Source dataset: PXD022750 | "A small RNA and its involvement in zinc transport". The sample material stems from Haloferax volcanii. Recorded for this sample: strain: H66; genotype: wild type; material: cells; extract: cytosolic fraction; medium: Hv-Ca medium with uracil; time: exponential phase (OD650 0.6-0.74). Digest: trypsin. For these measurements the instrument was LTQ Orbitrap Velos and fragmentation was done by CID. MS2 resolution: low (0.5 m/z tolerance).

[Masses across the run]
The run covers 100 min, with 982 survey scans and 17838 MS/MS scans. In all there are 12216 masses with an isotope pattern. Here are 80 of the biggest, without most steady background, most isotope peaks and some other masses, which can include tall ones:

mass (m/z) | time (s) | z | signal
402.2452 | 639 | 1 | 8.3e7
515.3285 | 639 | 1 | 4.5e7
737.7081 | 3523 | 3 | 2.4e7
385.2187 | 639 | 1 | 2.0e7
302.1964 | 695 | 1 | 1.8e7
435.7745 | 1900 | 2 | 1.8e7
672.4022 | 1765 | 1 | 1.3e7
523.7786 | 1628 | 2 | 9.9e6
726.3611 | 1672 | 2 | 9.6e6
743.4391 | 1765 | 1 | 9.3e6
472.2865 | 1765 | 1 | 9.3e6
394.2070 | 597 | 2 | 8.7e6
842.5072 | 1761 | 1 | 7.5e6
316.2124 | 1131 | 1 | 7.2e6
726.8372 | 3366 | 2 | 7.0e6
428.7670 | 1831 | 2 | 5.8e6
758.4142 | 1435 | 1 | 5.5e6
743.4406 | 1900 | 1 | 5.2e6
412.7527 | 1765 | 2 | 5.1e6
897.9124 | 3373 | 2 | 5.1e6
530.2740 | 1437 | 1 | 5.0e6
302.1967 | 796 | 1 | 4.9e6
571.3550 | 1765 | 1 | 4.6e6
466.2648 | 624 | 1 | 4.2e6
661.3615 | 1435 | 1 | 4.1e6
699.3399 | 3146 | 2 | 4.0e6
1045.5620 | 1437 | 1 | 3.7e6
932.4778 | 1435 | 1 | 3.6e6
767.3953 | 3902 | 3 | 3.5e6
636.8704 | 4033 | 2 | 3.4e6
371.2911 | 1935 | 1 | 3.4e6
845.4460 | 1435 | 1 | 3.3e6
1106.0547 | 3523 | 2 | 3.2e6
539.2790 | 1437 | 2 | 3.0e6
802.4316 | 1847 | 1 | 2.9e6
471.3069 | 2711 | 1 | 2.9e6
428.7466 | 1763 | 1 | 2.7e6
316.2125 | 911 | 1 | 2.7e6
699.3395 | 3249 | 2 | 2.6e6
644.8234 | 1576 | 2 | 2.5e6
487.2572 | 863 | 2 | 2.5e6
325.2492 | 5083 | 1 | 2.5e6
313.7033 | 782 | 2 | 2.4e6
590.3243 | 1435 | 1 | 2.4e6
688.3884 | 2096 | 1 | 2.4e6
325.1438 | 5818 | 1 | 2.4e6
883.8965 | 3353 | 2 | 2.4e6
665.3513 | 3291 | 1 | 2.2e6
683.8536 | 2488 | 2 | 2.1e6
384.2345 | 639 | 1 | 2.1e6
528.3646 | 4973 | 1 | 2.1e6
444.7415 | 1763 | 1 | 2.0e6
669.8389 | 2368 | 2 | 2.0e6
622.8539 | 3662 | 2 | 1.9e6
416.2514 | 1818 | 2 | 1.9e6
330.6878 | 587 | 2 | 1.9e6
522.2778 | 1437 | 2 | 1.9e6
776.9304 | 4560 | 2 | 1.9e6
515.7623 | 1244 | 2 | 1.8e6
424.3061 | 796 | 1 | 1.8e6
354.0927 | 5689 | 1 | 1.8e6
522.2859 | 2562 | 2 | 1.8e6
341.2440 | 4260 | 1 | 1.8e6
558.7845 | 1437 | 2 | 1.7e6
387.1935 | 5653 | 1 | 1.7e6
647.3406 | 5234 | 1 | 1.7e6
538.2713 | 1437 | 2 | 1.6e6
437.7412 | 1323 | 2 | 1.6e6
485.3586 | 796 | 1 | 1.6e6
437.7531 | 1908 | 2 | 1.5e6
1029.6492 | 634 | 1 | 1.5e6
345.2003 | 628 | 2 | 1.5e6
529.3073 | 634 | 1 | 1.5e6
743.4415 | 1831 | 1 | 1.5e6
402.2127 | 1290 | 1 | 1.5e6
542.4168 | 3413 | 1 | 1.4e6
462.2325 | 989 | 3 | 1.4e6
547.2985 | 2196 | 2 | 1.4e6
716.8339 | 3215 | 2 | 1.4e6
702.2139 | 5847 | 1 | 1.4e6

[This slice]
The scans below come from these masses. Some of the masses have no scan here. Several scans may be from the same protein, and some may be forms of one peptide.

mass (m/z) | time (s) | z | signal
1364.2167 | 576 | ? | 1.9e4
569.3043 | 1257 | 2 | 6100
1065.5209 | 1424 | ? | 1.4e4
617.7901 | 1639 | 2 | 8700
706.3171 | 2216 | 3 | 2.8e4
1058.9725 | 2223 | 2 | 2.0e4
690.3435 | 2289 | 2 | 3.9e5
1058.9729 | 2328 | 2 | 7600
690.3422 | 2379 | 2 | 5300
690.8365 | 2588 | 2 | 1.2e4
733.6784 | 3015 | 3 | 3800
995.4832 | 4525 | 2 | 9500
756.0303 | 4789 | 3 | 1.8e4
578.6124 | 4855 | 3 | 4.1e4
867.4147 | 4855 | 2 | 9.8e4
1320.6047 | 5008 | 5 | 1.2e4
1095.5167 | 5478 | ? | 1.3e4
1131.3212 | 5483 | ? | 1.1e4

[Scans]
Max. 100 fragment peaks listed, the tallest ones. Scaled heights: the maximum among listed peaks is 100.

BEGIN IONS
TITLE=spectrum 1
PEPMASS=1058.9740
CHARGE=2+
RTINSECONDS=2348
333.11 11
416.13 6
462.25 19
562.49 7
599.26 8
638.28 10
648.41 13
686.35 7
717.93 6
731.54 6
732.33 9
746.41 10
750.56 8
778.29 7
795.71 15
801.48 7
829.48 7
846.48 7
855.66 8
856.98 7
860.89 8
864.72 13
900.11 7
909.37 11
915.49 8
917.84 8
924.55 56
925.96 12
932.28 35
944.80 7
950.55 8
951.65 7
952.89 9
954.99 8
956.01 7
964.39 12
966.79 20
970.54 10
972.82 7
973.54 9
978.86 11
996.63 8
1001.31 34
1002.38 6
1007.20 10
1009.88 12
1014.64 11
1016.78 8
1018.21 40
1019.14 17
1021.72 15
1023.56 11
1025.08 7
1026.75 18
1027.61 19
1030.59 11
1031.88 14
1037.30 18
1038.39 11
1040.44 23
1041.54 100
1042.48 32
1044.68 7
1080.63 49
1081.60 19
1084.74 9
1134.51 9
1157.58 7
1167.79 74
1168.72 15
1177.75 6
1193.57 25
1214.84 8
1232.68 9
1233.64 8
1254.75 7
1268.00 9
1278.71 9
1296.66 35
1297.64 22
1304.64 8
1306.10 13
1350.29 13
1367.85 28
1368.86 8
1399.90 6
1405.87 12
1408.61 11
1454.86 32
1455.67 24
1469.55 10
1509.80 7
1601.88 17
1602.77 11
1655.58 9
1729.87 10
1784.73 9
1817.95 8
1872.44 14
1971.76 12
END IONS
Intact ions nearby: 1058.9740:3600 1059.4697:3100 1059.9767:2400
Rank 1: ATQSQM(ox)SAESGVEM(ox)SVESVK
Match confidence: 99%
Other possibilities: none in contention
Protein: Glycine zipper family protein (JK351_18780, A0A8T5C5V1)
Labelled peaks: y3 (333.11); y4 (462.25); y6 (648.41); y7 (795.71); y8 (924.55); y9 (1023.56); y10 (1080.63); y11 (1167.79); y12 (1296.66); y13 (1367.85); y14 (1454.86); y15 (1601.88); y15++ (801.48); y16 (1729.87); b7 (750.56); b9 (950.55); b12 (1193.57); b14 (1469.55); b17 (1784.73); y12-H2O (1278.71); y17-H2O++ (900.11); b7-H2O (732.33); b13-H2O (1304.64); y10 isotope (1081.60); y11 isotope (1168.72); y12 isotope (1297.64); y13 isotope (1368.86); y14 isotope (1455.67); y15 isotope (1602.77)

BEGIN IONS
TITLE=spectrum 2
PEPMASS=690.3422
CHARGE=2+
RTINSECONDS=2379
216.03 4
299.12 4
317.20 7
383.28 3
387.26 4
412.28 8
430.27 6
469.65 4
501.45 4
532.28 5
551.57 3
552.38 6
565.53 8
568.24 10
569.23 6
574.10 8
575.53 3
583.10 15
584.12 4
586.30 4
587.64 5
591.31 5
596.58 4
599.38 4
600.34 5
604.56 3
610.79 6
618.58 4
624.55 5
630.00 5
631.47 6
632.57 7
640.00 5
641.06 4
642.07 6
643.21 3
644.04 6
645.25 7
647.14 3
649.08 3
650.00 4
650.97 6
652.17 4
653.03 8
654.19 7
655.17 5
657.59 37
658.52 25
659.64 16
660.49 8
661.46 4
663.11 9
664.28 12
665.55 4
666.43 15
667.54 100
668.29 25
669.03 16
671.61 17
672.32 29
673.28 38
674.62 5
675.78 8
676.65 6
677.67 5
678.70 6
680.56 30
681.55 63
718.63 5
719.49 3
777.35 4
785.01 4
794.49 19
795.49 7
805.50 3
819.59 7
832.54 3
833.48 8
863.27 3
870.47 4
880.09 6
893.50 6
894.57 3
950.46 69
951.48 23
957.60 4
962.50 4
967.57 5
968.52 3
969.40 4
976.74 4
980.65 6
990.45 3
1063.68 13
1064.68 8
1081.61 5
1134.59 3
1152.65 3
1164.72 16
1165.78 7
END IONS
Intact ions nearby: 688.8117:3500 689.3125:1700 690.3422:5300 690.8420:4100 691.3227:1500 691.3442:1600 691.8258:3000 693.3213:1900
Rank 1: TNTIGVQNFEEK
Match confidence: 99%
Other possibilities: none in contention
Protein: Glycine zipper family protein (JK351_18780, A0A8T5C5V1)
Labelled peaks: y4 (552.38); y5 (666.43); y6 (794.49); y7 (893.50); y8 (950.46); y9 (1063.68); y10 (1164.72); y10++ (583.10); b3 (317.20); b4 (430.27); y3-H2O (387.26); b4-H2O (412.28); b9-H2O (957.60); parent-H2O++ (681.55); y6 isotope (795.49); y7 isotope (894.57); y8 isotope (951.48); y9 isotope (1064.68); y10 isotope (1165.78)

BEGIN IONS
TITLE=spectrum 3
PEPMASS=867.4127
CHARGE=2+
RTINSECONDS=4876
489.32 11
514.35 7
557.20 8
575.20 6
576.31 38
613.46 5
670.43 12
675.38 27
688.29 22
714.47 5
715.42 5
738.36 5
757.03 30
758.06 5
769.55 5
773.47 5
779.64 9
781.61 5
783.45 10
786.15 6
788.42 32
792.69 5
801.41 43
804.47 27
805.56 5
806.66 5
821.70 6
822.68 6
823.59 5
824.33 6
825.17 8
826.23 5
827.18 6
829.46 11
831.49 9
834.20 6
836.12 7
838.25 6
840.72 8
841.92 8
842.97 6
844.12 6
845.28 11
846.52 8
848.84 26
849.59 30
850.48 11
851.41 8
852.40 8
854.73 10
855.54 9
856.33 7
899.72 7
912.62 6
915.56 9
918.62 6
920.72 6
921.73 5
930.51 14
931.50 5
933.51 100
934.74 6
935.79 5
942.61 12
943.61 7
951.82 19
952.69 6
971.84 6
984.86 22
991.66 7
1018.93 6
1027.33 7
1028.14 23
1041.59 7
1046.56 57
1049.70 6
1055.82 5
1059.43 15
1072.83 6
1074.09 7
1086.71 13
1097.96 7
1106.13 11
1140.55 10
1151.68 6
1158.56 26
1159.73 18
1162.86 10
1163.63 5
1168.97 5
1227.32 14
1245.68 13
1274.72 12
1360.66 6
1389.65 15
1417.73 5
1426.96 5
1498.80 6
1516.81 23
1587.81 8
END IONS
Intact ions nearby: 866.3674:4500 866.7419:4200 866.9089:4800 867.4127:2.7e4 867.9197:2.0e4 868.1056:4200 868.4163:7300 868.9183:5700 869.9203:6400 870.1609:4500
Rank 1: SAWDDLIEEVSDGVAK
Match confidence: 99%
Other possibilities: none in contention
Protein: Glycine zipper family protein (JK351_18780, A0A8T5C5V1)
Labelled peaks: y5 (489.32); y6 (576.31); y7 (675.38); y8 (804.47); y9 (933.51); y10 (1046.56); y12 (1274.72); y13 (1389.65); y14++ (788.42); b5 (575.20); b6 (688.29); b7 (801.41); b8 (930.51); b9 (1059.43); b10 (1158.56); b11 (1245.68); b12 (1360.66); b13 (1417.73); b14 (1516.81); b15 (1587.81); y9-H2O (915.56); b5-H2O (557.20); b6-H2O (670.43); b7-H2O (783.45); b10-H2O (1140.55); a7 (773.47); y8 isotope (805.56); b8 isotope (931.50)

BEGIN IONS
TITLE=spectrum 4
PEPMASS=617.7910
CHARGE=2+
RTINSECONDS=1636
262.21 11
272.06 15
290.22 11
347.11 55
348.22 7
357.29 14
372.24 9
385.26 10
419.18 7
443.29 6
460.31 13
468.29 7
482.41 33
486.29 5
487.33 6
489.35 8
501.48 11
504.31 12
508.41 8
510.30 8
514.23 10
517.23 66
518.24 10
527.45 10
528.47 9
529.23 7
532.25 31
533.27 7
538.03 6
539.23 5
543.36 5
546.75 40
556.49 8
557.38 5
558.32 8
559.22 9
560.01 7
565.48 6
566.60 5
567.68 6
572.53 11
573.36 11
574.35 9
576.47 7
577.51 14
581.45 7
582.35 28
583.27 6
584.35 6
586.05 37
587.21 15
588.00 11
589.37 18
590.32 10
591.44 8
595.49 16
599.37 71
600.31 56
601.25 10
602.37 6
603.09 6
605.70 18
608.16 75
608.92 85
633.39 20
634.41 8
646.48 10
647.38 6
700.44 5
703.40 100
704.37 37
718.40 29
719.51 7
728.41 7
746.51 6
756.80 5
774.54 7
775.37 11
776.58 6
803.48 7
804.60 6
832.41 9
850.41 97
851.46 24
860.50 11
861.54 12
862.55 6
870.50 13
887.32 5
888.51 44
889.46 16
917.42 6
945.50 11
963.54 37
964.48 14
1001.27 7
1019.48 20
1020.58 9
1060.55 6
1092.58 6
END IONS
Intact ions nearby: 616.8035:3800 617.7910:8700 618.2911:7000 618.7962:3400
Rank 1: AAEIM(ox)GEGIGDR
Match confidence: 99%
Other possibilities: none in contention
Protein: Fumarate hydratase class II (fumC, A0A8T5CSQ5)
Labelled peaks: y2 (290.22); y3 (347.11); y4 (460.31); y5 (517.23); y6 (646.48); y7 (703.40); y8 (850.41); y9 (963.54); y9++ (482.41); y10 (1092.58); y10++ (546.75); y11++ (582.35); b4 (385.26); b5 (532.25); b6 (589.37); b7 (718.40); b8 (775.37); b9 (888.51); b10 (945.50); b11 (1060.55); y4-NH3 (443.29); y8-H2O (832.41); b5-H2O (514.23); b7-H2O (700.44); b9-H2O (870.50); a4 (357.29); a5 (504.31); a9 (860.50); parent-H2O++ (608.92); y5 isotope (518.24); b5 isotope (533.27); y6 isotope (647.38); y7 isotope (704.37); b7 isotope (719.51); y8 isotope (851.46); b9 isotope (889.46); y9 isotope (964.48)

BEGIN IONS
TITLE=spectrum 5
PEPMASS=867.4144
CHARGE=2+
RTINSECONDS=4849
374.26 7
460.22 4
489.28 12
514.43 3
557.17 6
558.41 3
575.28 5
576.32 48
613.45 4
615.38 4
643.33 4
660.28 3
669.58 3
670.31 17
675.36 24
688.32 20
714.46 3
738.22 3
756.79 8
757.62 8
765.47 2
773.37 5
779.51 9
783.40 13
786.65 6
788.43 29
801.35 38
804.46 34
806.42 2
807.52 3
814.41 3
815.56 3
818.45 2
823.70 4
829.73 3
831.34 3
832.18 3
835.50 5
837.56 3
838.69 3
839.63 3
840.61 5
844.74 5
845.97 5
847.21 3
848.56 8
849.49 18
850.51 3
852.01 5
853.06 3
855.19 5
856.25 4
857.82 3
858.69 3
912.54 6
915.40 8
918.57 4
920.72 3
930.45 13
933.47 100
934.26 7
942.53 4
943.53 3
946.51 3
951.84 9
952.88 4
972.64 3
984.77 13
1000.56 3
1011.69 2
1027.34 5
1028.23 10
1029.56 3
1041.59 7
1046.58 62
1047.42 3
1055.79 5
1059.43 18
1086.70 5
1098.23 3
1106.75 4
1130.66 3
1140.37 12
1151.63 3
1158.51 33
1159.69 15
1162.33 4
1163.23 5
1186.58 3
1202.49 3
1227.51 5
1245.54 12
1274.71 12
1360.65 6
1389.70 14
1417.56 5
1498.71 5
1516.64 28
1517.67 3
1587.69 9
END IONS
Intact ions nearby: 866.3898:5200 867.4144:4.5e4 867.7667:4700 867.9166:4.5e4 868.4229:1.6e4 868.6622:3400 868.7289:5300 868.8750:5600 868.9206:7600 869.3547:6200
The same precursor as scan 3 and at about the same time. The peaks in common include scan 3's y6, y7, y8, y9, y10, y12, y13 and y14++.
Rank 1: SAWDDLIEEVSDGVAK
Match confidence: 99%
Other possibilities: none in contention
Protein: Glycine zipper family protein (JK351_18780, A0A8T5C5V1)
Labelled peaks: y4 (374.26); y5 (489.28); y6 (576.32); y7 (675.36); y8 (804.46); y9 (933.47); y10 (1046.58); y12 (1274.71); y13 (1389.70); y14++ (788.43); b4 (460.22); b5 (575.28); b6 (688.32); b7 (801.35); b8 (930.45); b9 (1059.43); b10 (1158.51); b11 (1245.54); b12 (1360.65); b13 (1417.56); b14 (1516.64); b15 (1587.69); y9-H2O (915.40); y10-NH3 (1029.56); y14-H2O++ (779.51); b5-H2O (557.17); b6-H2O (670.31); b7-H2O (783.40); b11-H2O (1227.51); b14-H2O (1498.71); a6 (660.28); a7 (773.37); y10 isotope (1047.42); b14 isotope (1517.67)

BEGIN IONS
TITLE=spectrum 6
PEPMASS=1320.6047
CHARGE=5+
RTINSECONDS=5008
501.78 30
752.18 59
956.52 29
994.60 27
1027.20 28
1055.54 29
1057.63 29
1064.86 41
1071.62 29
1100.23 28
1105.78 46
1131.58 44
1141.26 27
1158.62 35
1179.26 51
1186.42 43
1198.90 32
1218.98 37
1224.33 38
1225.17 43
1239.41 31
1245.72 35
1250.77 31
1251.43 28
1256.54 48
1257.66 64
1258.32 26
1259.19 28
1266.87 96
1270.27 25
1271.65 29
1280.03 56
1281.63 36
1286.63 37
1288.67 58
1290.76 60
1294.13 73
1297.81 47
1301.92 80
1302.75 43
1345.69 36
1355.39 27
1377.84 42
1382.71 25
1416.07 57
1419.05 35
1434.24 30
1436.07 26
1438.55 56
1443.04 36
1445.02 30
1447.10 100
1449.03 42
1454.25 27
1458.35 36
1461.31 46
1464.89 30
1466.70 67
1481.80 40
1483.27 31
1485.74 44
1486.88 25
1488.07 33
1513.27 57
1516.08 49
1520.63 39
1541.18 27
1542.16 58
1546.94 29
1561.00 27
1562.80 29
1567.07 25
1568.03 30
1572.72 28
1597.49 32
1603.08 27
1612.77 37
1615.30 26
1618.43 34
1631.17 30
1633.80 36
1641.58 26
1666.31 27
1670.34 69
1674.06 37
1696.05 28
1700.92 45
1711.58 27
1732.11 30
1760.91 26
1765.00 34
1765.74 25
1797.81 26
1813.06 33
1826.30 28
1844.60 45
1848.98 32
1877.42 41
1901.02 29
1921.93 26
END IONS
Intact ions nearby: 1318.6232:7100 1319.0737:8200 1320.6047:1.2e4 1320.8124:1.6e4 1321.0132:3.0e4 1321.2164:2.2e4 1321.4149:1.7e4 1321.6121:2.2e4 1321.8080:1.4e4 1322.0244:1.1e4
Rank 1: unidentified

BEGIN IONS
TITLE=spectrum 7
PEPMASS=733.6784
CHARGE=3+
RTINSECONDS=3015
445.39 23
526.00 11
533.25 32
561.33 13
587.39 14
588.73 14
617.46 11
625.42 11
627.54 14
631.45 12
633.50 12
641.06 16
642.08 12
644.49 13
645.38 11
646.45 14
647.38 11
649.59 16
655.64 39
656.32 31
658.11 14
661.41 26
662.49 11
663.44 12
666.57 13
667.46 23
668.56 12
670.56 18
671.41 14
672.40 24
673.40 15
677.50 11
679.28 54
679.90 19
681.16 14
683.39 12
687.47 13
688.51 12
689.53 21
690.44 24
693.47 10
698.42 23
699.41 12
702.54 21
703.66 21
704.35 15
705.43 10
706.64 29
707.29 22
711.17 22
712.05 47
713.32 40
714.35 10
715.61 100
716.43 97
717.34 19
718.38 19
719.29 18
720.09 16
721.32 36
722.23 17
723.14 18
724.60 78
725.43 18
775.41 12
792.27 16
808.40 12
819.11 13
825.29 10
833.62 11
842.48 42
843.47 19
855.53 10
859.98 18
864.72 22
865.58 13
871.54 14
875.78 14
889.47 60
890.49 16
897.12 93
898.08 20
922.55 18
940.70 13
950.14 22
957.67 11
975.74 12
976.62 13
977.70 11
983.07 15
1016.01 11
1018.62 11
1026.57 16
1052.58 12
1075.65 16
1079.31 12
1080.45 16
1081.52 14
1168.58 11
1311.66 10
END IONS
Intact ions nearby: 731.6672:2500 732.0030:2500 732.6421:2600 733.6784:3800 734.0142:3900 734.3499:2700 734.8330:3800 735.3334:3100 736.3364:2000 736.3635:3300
Rank 1: NGLGELEQ(deam)PENQPGSSIM(ox)PGK
Match confidence: 50%
Other possibilities: N(deam)GLGELEQPENQPGSSIM(ox)PGK (35%)
Localization is not certain.
Protein: Fumarate hydratase class II (fumC, A0A8T5CSQ5)
Labelled peaks (top candidate): y5 (561.33); y8 (792.27); y9 (889.47); y13++ (679.28); y15++ (808.40); b7 (713.32); b8 (842.48); b12++ (655.64); b13++ (704.35); b18++ (950.14); b7 isotope (714.35); b8 isotope (843.47); y9 isotope (890.49)

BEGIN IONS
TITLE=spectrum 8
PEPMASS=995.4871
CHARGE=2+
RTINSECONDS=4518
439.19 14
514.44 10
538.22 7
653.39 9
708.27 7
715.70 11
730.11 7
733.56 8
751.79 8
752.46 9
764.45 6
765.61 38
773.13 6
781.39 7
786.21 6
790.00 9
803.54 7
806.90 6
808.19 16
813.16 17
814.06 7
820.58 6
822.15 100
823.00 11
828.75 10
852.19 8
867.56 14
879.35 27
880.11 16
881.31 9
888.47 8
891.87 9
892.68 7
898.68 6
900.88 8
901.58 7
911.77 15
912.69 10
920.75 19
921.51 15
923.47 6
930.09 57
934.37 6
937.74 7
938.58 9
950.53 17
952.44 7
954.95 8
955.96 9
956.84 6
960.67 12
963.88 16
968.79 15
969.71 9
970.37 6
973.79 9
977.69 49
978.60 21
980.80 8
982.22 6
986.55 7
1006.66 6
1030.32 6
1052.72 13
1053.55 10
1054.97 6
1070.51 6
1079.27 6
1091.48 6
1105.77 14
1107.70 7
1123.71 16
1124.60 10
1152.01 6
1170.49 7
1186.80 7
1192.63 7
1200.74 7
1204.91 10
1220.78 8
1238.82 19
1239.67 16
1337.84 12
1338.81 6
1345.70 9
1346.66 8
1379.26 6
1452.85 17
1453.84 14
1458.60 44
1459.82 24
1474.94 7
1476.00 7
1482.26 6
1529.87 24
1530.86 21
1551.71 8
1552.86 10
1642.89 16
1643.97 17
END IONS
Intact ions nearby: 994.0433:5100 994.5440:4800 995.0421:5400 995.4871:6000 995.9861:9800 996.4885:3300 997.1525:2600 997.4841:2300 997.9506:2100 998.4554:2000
Rank 1: M(ox)YQVDVDAGNHVLALDTI
Match confidence: 99%
Other possibilities: none in contention
Protein: Glycine zipper family protein (JK351_18780, A0A8T5C5V1)
Labelled peaks: y10 (1052.72); y11 (1123.71); y12 (1238.82); y13 (1337.84); y14 (1452.85); y15 (1551.71); b3 (439.19); b4 (538.22); b5 (653.39); b6 (752.46); b7 (867.56); b8 (938.58); b12 (1345.70); b13 (1458.60); b14 (1529.87); b14++ (765.61); b15 (1642.89); b15++ (822.15); b17++ (930.09); y5-H2O (514.44); y11-H2O (1105.77); y12-H2O (1220.78); b10-H2O (1091.48); b9-H2O or y9-H2O (977.69); parent-H2O++ (986.55); y10 isotope (1053.55); y11 isotope (1124.60); y12 isotope (1239.67); y13 isotope (1338.81); b12 isotope (1346.66); y14 isotope (1453.84); b14 isotope (1530.86); b15 isotope (1643.97)

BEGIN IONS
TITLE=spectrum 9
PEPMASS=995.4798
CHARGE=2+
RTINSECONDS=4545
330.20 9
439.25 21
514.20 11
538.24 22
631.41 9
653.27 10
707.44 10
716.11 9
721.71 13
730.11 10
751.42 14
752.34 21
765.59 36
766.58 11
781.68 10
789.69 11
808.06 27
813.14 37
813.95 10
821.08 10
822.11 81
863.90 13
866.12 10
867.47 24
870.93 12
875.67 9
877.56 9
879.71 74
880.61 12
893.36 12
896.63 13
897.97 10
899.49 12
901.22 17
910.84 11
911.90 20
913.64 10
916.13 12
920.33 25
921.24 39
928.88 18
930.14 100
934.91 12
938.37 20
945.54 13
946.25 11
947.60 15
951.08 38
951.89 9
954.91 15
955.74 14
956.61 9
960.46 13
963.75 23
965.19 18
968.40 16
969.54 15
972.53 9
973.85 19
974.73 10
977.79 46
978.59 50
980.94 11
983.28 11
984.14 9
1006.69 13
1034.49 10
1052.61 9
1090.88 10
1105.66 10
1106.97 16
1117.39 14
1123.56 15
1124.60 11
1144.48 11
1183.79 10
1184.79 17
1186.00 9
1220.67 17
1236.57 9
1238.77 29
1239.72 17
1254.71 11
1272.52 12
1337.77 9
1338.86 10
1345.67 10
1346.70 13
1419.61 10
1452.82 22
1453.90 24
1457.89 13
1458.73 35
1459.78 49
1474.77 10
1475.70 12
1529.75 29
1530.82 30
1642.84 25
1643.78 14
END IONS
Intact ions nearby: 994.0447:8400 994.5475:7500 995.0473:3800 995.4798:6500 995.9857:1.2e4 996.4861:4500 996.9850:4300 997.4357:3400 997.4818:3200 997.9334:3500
Same precursor as scan 8 and at about the same time. The peaks in common include that scan's b15, b15++, b17++, y10, y11, y12, y13 and y14.
Rank 1: M(ox)YQVDVDAGNHVLALDTI
Match confidence: 99%
Other possibilities: none in contention
Protein: Glycine zipper family protein (JK351_18780, A0A8T5C5V1)
Labelled peaks: y10 (1052.61); y11 (1123.56); y12 (1238.77); y13 (1337.77); y14 (1452.82); b3 (439.25); b4 (538.24); b5 (653.27); b6 (752.34); b7 (867.47); b8 (938.37); b12 (1345.67); b13 (1458.73); b14 (1529.75); b14++ (765.59); b15 (1642.84); b15++ (822.11); b16++ (879.71); b17++ (930.14); y3-H2O (330.20); y9-NH3 (978.59); y11-H2O (1105.66); y12-H2O (1220.67); y11 isotope (1124.60); y12 isotope (1239.72); y13 isotope (1338.86); y14 isotope (1453.90); b14 isotope (1530.82); b15 isotope (1643.78)

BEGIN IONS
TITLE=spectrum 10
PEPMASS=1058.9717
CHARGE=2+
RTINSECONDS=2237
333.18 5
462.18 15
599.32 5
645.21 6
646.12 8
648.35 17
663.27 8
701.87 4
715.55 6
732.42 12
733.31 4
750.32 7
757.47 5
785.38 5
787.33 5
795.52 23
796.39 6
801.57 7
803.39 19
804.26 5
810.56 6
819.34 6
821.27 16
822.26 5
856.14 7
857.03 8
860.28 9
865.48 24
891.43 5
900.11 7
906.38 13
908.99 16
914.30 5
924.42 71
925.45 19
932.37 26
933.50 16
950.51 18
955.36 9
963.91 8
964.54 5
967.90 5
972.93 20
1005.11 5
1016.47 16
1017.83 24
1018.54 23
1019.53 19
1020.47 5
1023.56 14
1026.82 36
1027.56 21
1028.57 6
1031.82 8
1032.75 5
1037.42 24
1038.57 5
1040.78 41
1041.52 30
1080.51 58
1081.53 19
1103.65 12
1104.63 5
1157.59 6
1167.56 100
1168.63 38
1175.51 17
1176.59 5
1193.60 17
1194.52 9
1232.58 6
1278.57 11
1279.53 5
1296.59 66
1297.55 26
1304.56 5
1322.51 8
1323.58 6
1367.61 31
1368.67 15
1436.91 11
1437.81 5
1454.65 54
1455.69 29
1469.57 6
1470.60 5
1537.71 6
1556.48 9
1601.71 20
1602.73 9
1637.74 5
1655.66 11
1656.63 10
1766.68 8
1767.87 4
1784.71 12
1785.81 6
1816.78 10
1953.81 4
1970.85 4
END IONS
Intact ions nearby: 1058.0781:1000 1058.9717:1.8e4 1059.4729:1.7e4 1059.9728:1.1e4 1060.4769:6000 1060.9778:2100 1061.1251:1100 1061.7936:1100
Same precursor as scan 1, but 2 min earlier. Recurring here: scan 1's y8, y10, y11, y12, y13, y14, y15 and y15++.
Rank 1: ATQSQM(ox)SAESGVEM(ox)SVESVK
Match confidence: 99%
Other possibilities: none in contention
Protein: Glycine zipper family protein (JK351_18780, A0A8T5C5V1)
Labelled peaks: y3 (333.18); y4 (462.18); y6 (648.35); y7 (795.52); y8 (924.42); y10 (1080.51); y11 (1167.56); y12 (1296.59); y13 (1367.61); y14 (1454.65); y15 (1601.71); y15++ (801.57); y16++ (865.48); y17 (1816.78); y17++ (908.99); y18++ (972.93); b6 (663.27); b7 (750.32); b8 (821.27); b9 (950.51); b10 (1037.42); b12 (1193.60); b13 (1322.51); b14 (1469.57); b15 (1556.48); b16 (1655.66); b17 (1784.71); b19 (1970.85); y8-H2O (906.38); y12-H2O (1278.57); y18-H2O++ (963.91); b6-H2O (645.21); b6-NH3 (646.12); b7-H2O (732.42); b8-H2O (803.39); b9-H2O (932.37); b12-H2O (1175.51); b13-H2O (1304.56); b16-H2O (1637.74); b17-H2O (1766.68); b19-NH3 (1953.81); y9 or y19++ (1023.56); y7 isotope (796.39); b8 isotope (822.26); y8 isotope (925.45); b9-H2O isotope (933.50); b10 isotope (1038.57); y10 isotope (1081.53); y11 isotope (1168.63); b12 isotope (1194.52); y12 isotope (1297.55); b13 isotope (1323.58); y13 isotope (1368.67); y14 isotope (1455.69); b14 isotope (1470.60); y15 isotope (1602.73); b16 isotope (1656.63); b17-H2O isotope (1767.87); b17 isotope (1785.81)

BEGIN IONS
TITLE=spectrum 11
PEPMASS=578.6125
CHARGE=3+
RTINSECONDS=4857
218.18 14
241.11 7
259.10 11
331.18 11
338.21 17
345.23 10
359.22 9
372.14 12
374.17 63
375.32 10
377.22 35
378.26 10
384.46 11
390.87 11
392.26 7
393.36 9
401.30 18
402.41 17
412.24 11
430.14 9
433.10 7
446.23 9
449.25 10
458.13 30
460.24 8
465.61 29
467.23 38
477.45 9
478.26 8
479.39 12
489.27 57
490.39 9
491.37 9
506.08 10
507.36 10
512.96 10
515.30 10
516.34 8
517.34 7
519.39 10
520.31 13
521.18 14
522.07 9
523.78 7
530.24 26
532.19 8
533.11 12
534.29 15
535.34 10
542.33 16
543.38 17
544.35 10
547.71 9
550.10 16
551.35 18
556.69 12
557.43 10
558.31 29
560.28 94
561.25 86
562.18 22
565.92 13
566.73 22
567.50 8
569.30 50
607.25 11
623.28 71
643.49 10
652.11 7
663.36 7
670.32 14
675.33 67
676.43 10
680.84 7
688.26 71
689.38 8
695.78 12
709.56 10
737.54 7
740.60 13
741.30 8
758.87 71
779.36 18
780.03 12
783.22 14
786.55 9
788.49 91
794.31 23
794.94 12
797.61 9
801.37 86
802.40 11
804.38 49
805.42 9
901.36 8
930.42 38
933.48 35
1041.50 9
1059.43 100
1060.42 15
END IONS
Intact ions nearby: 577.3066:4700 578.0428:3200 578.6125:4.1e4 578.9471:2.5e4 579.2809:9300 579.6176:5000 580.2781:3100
The same neutral mass as scan 5, in a different charge state and at about the same time. Recurring here: scan 5's b8, b9, y4, y5, y7, y8, y9 and y14++.
Rank 1: SAWDDLIEEVSDGVAK
Match confidence: 99%
Other possibilities: none in contention
Protein: Glycine zipper family protein (JK351_18780, A0A8T5C5V1)
Labelled peaks: y2 (218.18); y4 (374.17); y5 (489.27); y7 (675.33); y8 (804.38); y9 (933.48); y9++ (467.23); y10++ (523.78); y14++ (788.49); b4 (460.24); b6 (688.26); b7 (801.37); b8 (930.42); b8++ (465.61); b9 (1059.43); b9++ (530.24); b11++ (623.28); b12++ (680.84); b13++ (709.56); b14++ (758.87); b15++ (794.31); y6-H2O (558.31); y4 isotope (375.32); y5 isotope (490.39); y7 isotope (676.43); b6 isotope (689.38); b7 isotope (802.40); y8 isotope (805.42); b9 isotope (1060.42)

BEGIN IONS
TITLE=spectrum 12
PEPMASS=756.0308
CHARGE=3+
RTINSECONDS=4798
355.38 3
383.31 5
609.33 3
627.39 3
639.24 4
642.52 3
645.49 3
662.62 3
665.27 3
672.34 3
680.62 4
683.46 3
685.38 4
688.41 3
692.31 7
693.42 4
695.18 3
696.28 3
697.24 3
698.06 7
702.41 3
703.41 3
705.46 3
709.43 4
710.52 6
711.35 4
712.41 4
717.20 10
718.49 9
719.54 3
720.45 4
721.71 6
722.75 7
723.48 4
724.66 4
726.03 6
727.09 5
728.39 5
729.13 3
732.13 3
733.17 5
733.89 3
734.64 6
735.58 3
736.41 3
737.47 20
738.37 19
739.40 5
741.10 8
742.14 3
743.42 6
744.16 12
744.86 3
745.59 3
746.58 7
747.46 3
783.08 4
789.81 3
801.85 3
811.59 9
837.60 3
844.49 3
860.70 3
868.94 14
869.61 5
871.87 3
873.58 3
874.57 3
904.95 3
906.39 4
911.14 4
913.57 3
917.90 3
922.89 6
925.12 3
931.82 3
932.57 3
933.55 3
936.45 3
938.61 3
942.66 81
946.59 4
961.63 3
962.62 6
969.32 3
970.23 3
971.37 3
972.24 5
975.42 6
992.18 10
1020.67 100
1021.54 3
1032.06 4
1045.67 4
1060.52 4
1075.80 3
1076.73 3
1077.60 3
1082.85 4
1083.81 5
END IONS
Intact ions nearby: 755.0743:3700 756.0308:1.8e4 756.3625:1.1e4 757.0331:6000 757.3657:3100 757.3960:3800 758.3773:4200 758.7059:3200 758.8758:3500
Rank 1: LLGVFDGAVADFEGESFEAHR
Match confidence: 50%
Other possibilities: LIGVFDGAVADFEGESFEAHR (50%)
The sequence fits with Ile and with Leu.
Protein: DUF7527 domain-containing protein (GOC85_05620, A0A847TN73)
Labelled peaks (top candidate): y8 (932.57); y15++ (811.59); y18++ (992.18); y19++ (1020.67); y20+++ (718.49); b6 (645.49); b7 (702.41); y16++ or b17-H2O++ (868.94); y17++ or b18++ (942.66)

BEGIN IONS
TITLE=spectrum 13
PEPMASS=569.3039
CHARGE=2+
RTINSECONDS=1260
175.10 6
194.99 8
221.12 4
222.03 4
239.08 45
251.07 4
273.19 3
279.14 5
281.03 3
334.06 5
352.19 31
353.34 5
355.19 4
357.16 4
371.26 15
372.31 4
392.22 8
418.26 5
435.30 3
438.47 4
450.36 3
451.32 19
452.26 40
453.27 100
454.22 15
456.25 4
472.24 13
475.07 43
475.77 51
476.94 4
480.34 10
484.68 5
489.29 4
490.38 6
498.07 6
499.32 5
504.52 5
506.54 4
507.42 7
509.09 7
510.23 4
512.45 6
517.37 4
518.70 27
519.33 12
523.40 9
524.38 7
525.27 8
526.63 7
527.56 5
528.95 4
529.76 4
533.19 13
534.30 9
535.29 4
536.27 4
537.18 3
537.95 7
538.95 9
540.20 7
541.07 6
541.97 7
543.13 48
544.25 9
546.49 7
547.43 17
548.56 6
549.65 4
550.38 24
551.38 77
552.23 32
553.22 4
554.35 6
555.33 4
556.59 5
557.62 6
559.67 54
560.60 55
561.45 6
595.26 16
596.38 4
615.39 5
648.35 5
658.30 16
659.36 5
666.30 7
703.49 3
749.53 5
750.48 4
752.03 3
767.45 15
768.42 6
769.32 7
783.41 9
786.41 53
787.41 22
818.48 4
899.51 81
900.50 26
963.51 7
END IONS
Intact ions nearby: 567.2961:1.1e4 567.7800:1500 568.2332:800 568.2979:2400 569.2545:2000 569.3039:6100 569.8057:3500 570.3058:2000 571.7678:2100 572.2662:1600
Rank 1: THLQDATPVR
Match confidence: 99%
Other possibilities: none in contention
Protein: Fumarate hydratase class II (fumC, A0A8T5CSQ5)
Labelled peaks: y1 (175.10); y3 (371.26); y4 (472.24); y5 (543.13); y6 (658.30); y7 (786.41); y8 (899.51); y9++ (518.70); b2 (239.08); b3 (352.19); b4 (480.34); b5 (595.26); b6 (666.30); b7 (767.45); b9 (963.51); y5-H2O (525.27); y7-NH3 (769.32); b2-H2O (221.12); b6-H2O (648.35); a4 (452.26); parent-H2O++ (560.60); b3 isotope (353.34); y3 isotope (372.31); y5 isotope (544.25); b5 isotope (596.38); y6 isotope (659.36); y7 isotope (787.41); y8 isotope (900.50)

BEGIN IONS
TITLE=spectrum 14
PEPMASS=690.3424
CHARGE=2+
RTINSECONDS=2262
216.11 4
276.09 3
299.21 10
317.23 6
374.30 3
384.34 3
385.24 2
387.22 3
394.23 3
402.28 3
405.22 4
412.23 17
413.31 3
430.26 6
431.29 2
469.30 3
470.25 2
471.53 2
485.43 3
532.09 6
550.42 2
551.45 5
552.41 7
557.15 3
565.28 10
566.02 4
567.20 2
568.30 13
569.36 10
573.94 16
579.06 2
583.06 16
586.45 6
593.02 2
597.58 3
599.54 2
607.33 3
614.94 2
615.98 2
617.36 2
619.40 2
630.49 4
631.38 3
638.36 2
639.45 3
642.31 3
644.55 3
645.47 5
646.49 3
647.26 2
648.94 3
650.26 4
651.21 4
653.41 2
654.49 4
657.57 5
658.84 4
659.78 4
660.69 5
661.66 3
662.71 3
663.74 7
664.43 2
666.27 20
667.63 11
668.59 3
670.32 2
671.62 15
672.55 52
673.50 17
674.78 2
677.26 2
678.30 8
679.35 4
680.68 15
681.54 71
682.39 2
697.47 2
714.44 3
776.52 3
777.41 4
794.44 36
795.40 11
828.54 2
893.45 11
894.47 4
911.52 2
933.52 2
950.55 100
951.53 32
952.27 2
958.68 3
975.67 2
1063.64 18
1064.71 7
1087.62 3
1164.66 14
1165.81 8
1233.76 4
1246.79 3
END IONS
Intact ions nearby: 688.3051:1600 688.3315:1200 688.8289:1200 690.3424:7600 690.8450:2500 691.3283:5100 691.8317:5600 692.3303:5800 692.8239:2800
Same precursor as scan 2, but 2 min earlier. The peaks in common include scan 2's y4, y5, y6, y7, y8, y9, y10 and y10++.
Rank 1: TNTIGVQNFEEK
Match confidence: 99%
Other possibilities: none in contention
Protein: Glycine zipper family protein (JK351_18780, A0A8T5C5V1)
Labelled peaks: y3 (405.22); y4 (552.41); y5 (666.27); y6 (794.44); y7 (893.45); y8 (950.55); y9 (1063.64); y10 (1164.66); y10++ (583.06); b2 (216.11); b3 (317.23); b4 (430.26); b6 (586.45); b7 (714.44); b8 (828.54); b9 (975.67); b11 (1233.76); y3-H2O (387.22); y6-NH3 (777.41); y8-NH3 (933.52); y10-H2O++ (573.94); b3-H2O (299.21); b4-H2O (412.23); b5-H2O (469.30); b6-H2O (568.30); b7-NH3 (697.47); b10-NH3 (1087.62); a4 (402.28); parent-H2O++ (681.54); b4 isotope (431.29); y6 isotope (795.40); y7 isotope (894.47); y8 isotope (951.53); y9 isotope (1064.71); y10 isotope (1165.81)

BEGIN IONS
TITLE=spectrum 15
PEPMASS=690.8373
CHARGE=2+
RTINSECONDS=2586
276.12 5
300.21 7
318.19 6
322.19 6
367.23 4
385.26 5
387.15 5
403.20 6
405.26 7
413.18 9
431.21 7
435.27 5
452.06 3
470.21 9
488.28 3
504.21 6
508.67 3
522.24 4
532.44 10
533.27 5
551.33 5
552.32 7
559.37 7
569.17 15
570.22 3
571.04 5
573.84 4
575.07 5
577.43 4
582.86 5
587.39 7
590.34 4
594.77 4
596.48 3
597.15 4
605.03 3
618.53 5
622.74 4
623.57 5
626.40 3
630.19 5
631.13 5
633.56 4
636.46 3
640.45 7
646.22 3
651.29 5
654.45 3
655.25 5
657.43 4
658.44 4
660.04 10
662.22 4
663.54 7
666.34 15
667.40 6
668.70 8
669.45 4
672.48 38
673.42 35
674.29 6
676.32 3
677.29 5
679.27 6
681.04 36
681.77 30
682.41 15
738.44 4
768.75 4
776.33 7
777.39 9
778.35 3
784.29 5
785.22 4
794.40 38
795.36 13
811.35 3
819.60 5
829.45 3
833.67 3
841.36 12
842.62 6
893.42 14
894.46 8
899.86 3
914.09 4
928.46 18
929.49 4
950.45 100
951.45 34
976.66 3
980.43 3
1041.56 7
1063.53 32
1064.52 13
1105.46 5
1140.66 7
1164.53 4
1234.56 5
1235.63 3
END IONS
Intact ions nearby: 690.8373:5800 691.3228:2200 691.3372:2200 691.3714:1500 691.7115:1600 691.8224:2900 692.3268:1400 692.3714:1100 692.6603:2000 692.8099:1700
Compared with scan 14, this peptide measures about 0.99 Da heavier. Recurring here: scan 14's y3, y4, y5, y6, y7, y8, y9 and y10.
Rank 1: TN(deam)TIGVQNFEEK
Match confidence: 99%
Other possibilities: none in contention
Protein: Glycine zipper family protein (JK351_18780, A0A8T5C5V1)
Labelled peaks: y2 (276.12); y3 (405.26); y4 (552.32); y5 (666.34); y6 (794.40); y7 (893.42); y8 (950.45); y9 (1063.53); y9++ (532.44); y10 (1164.53); b3 (318.19); b4 (431.21); b5 (488.28); b6 (587.39); b8 (829.45); b10 (1105.46); b11 (1234.56); y3-H2O (387.15); y6-H2O (776.33); y6-NH3 (777.39); b3-H2O (300.21); b4-H2O (413.18); b5-H2O (470.21); b6-H2O (569.17); b8-H2O (811.35); a4 (403.20); parent-H2O++ (681.77); y5 isotope (667.40); y6-NH3 isotope (778.35); y6 isotope (795.36); y7 isotope (894.46); y8 isotope (951.45); y9 isotope (1064.52); b11 isotope (1235.63)

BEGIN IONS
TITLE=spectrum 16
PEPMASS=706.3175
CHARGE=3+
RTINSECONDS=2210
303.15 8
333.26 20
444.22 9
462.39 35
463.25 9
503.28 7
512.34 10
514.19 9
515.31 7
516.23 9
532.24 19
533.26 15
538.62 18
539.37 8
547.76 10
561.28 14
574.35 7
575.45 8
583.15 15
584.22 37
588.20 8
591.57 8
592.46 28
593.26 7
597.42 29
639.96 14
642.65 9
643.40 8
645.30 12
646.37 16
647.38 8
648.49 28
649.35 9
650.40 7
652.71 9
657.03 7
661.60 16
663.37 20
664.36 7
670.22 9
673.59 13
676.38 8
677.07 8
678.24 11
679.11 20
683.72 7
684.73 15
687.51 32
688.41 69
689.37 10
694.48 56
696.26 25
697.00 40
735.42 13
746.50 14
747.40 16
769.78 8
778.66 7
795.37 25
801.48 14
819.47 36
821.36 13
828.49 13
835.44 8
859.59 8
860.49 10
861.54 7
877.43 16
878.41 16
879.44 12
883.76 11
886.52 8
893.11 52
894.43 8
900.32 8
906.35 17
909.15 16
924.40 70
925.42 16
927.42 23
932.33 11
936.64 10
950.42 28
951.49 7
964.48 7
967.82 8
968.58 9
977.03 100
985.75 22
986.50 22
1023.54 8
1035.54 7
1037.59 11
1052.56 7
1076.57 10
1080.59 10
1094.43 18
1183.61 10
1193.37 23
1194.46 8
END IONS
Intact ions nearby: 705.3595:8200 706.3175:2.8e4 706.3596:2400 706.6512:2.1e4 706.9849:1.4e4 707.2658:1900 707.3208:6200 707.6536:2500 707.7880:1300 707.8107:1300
Same neutral mass as scan 10, in a different charge state and at about the same time. The peaks in common include scan 10's y3, y4, y6, y7, y8, y10, y15++ and y17++.
Rank 1: ATQSQM(ox)SAESGVEM(ox)SVESVK
Match confidence: 99%
Other possibilities: none in contention
Protein: Glycine zipper family protein (JK351_18780, A0A8T5C5V1)
Labelled peaks: y3 (333.26); y4 (462.39); y5 (561.28); y6 (648.49); y7 (795.37); y8 (924.40); y10 (1080.59); y11++ (584.22); y15++ (801.48); y17++ (909.15); b5 (516.23); b6 (663.37); b8 (821.36); b9 (950.42); b10 (1037.59); b11 (1094.43); b11++ (547.76); b12++ (597.42); b14++ (735.42); b16++ (828.49); b17++ (893.11); b18++ (936.64); b6-H2O (645.30); b16-H2O++ (819.47); b19-H2O++ (977.03); y9 or y19++ (1023.54); y4 isotope (463.25); y6 isotope (649.35); b6 isotope (664.36); y8 isotope (925.42); b9 isotope (951.49)

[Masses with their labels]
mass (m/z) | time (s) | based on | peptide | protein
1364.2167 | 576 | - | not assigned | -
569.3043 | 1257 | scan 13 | THLQDATPVR | fumC
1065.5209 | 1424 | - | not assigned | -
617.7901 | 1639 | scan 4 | AAEIM(ox)GEGIGDR | fumC
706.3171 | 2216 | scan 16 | ATQSQM(ox)SAESGVEM(ox)SVESVK | Glycine zipper family protein (A0A8T5C5V1)
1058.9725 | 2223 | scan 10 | ATQSQM(ox)SAESGVEM(ox)SVESVK | Glycine zipper family protein (A0A8T5C5V1)
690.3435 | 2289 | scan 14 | TNTIGVQNFEEK | Glycine zipper family protein (A0A8T5C5V1)
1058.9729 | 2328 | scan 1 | ATQSQM(ox)SAESGVEM(ox)SVESVK | Glycine zipper family protein (A0A8T5C5V1)
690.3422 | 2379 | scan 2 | TNTIGVQNFEEK | Glycine zipper family protein (A0A8T5C5V1)
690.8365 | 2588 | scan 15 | TN(deam)TIGVQNFEEK | Glycine zipper family protein (A0A8T5C5V1)
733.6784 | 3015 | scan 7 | NGLGELEQ(deam)PENQPGSSIM(ox)PGK (site uncertain) | fumC
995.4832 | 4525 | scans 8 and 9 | M(ox)YQVDVDAGNHVLALDTI | Glycine zipper family protein (A0A8T5C5V1)
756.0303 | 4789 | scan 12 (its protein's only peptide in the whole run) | LLGVFDGAVADFEGESFEAHR (I or L uncertain) | DUF7527 domain-containing protein (A0A847TN73) (rests on one peptide)
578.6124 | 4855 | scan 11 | SAWDDLIEEVSDGVAK | Glycine zipper family protein (A0A8T5C5V1)
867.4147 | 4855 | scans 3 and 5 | SAWDDLIEEVSDGVAK | Glycine zipper family protein (A0A8T5C5V1)
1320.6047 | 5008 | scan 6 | not assigned | -
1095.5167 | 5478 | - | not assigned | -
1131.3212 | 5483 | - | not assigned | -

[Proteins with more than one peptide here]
- Scans 1, 2, 3, 5, 8, 9, 10, 11, 14, 15 and 16: 4 peptides of Glycine zipper family protein (JK351_18780, A0A8T5C5V1). These scans cover residues 89-108, 120-147 and 275-292 of its 292 residues.
- Scans 4, 7 and 13: 3 peptides of Fumarate hydratase class II (fumC, A0A8T5CSQ5). These scans cover residues 116-127, 188-197 and 305-325 of its 469 residues.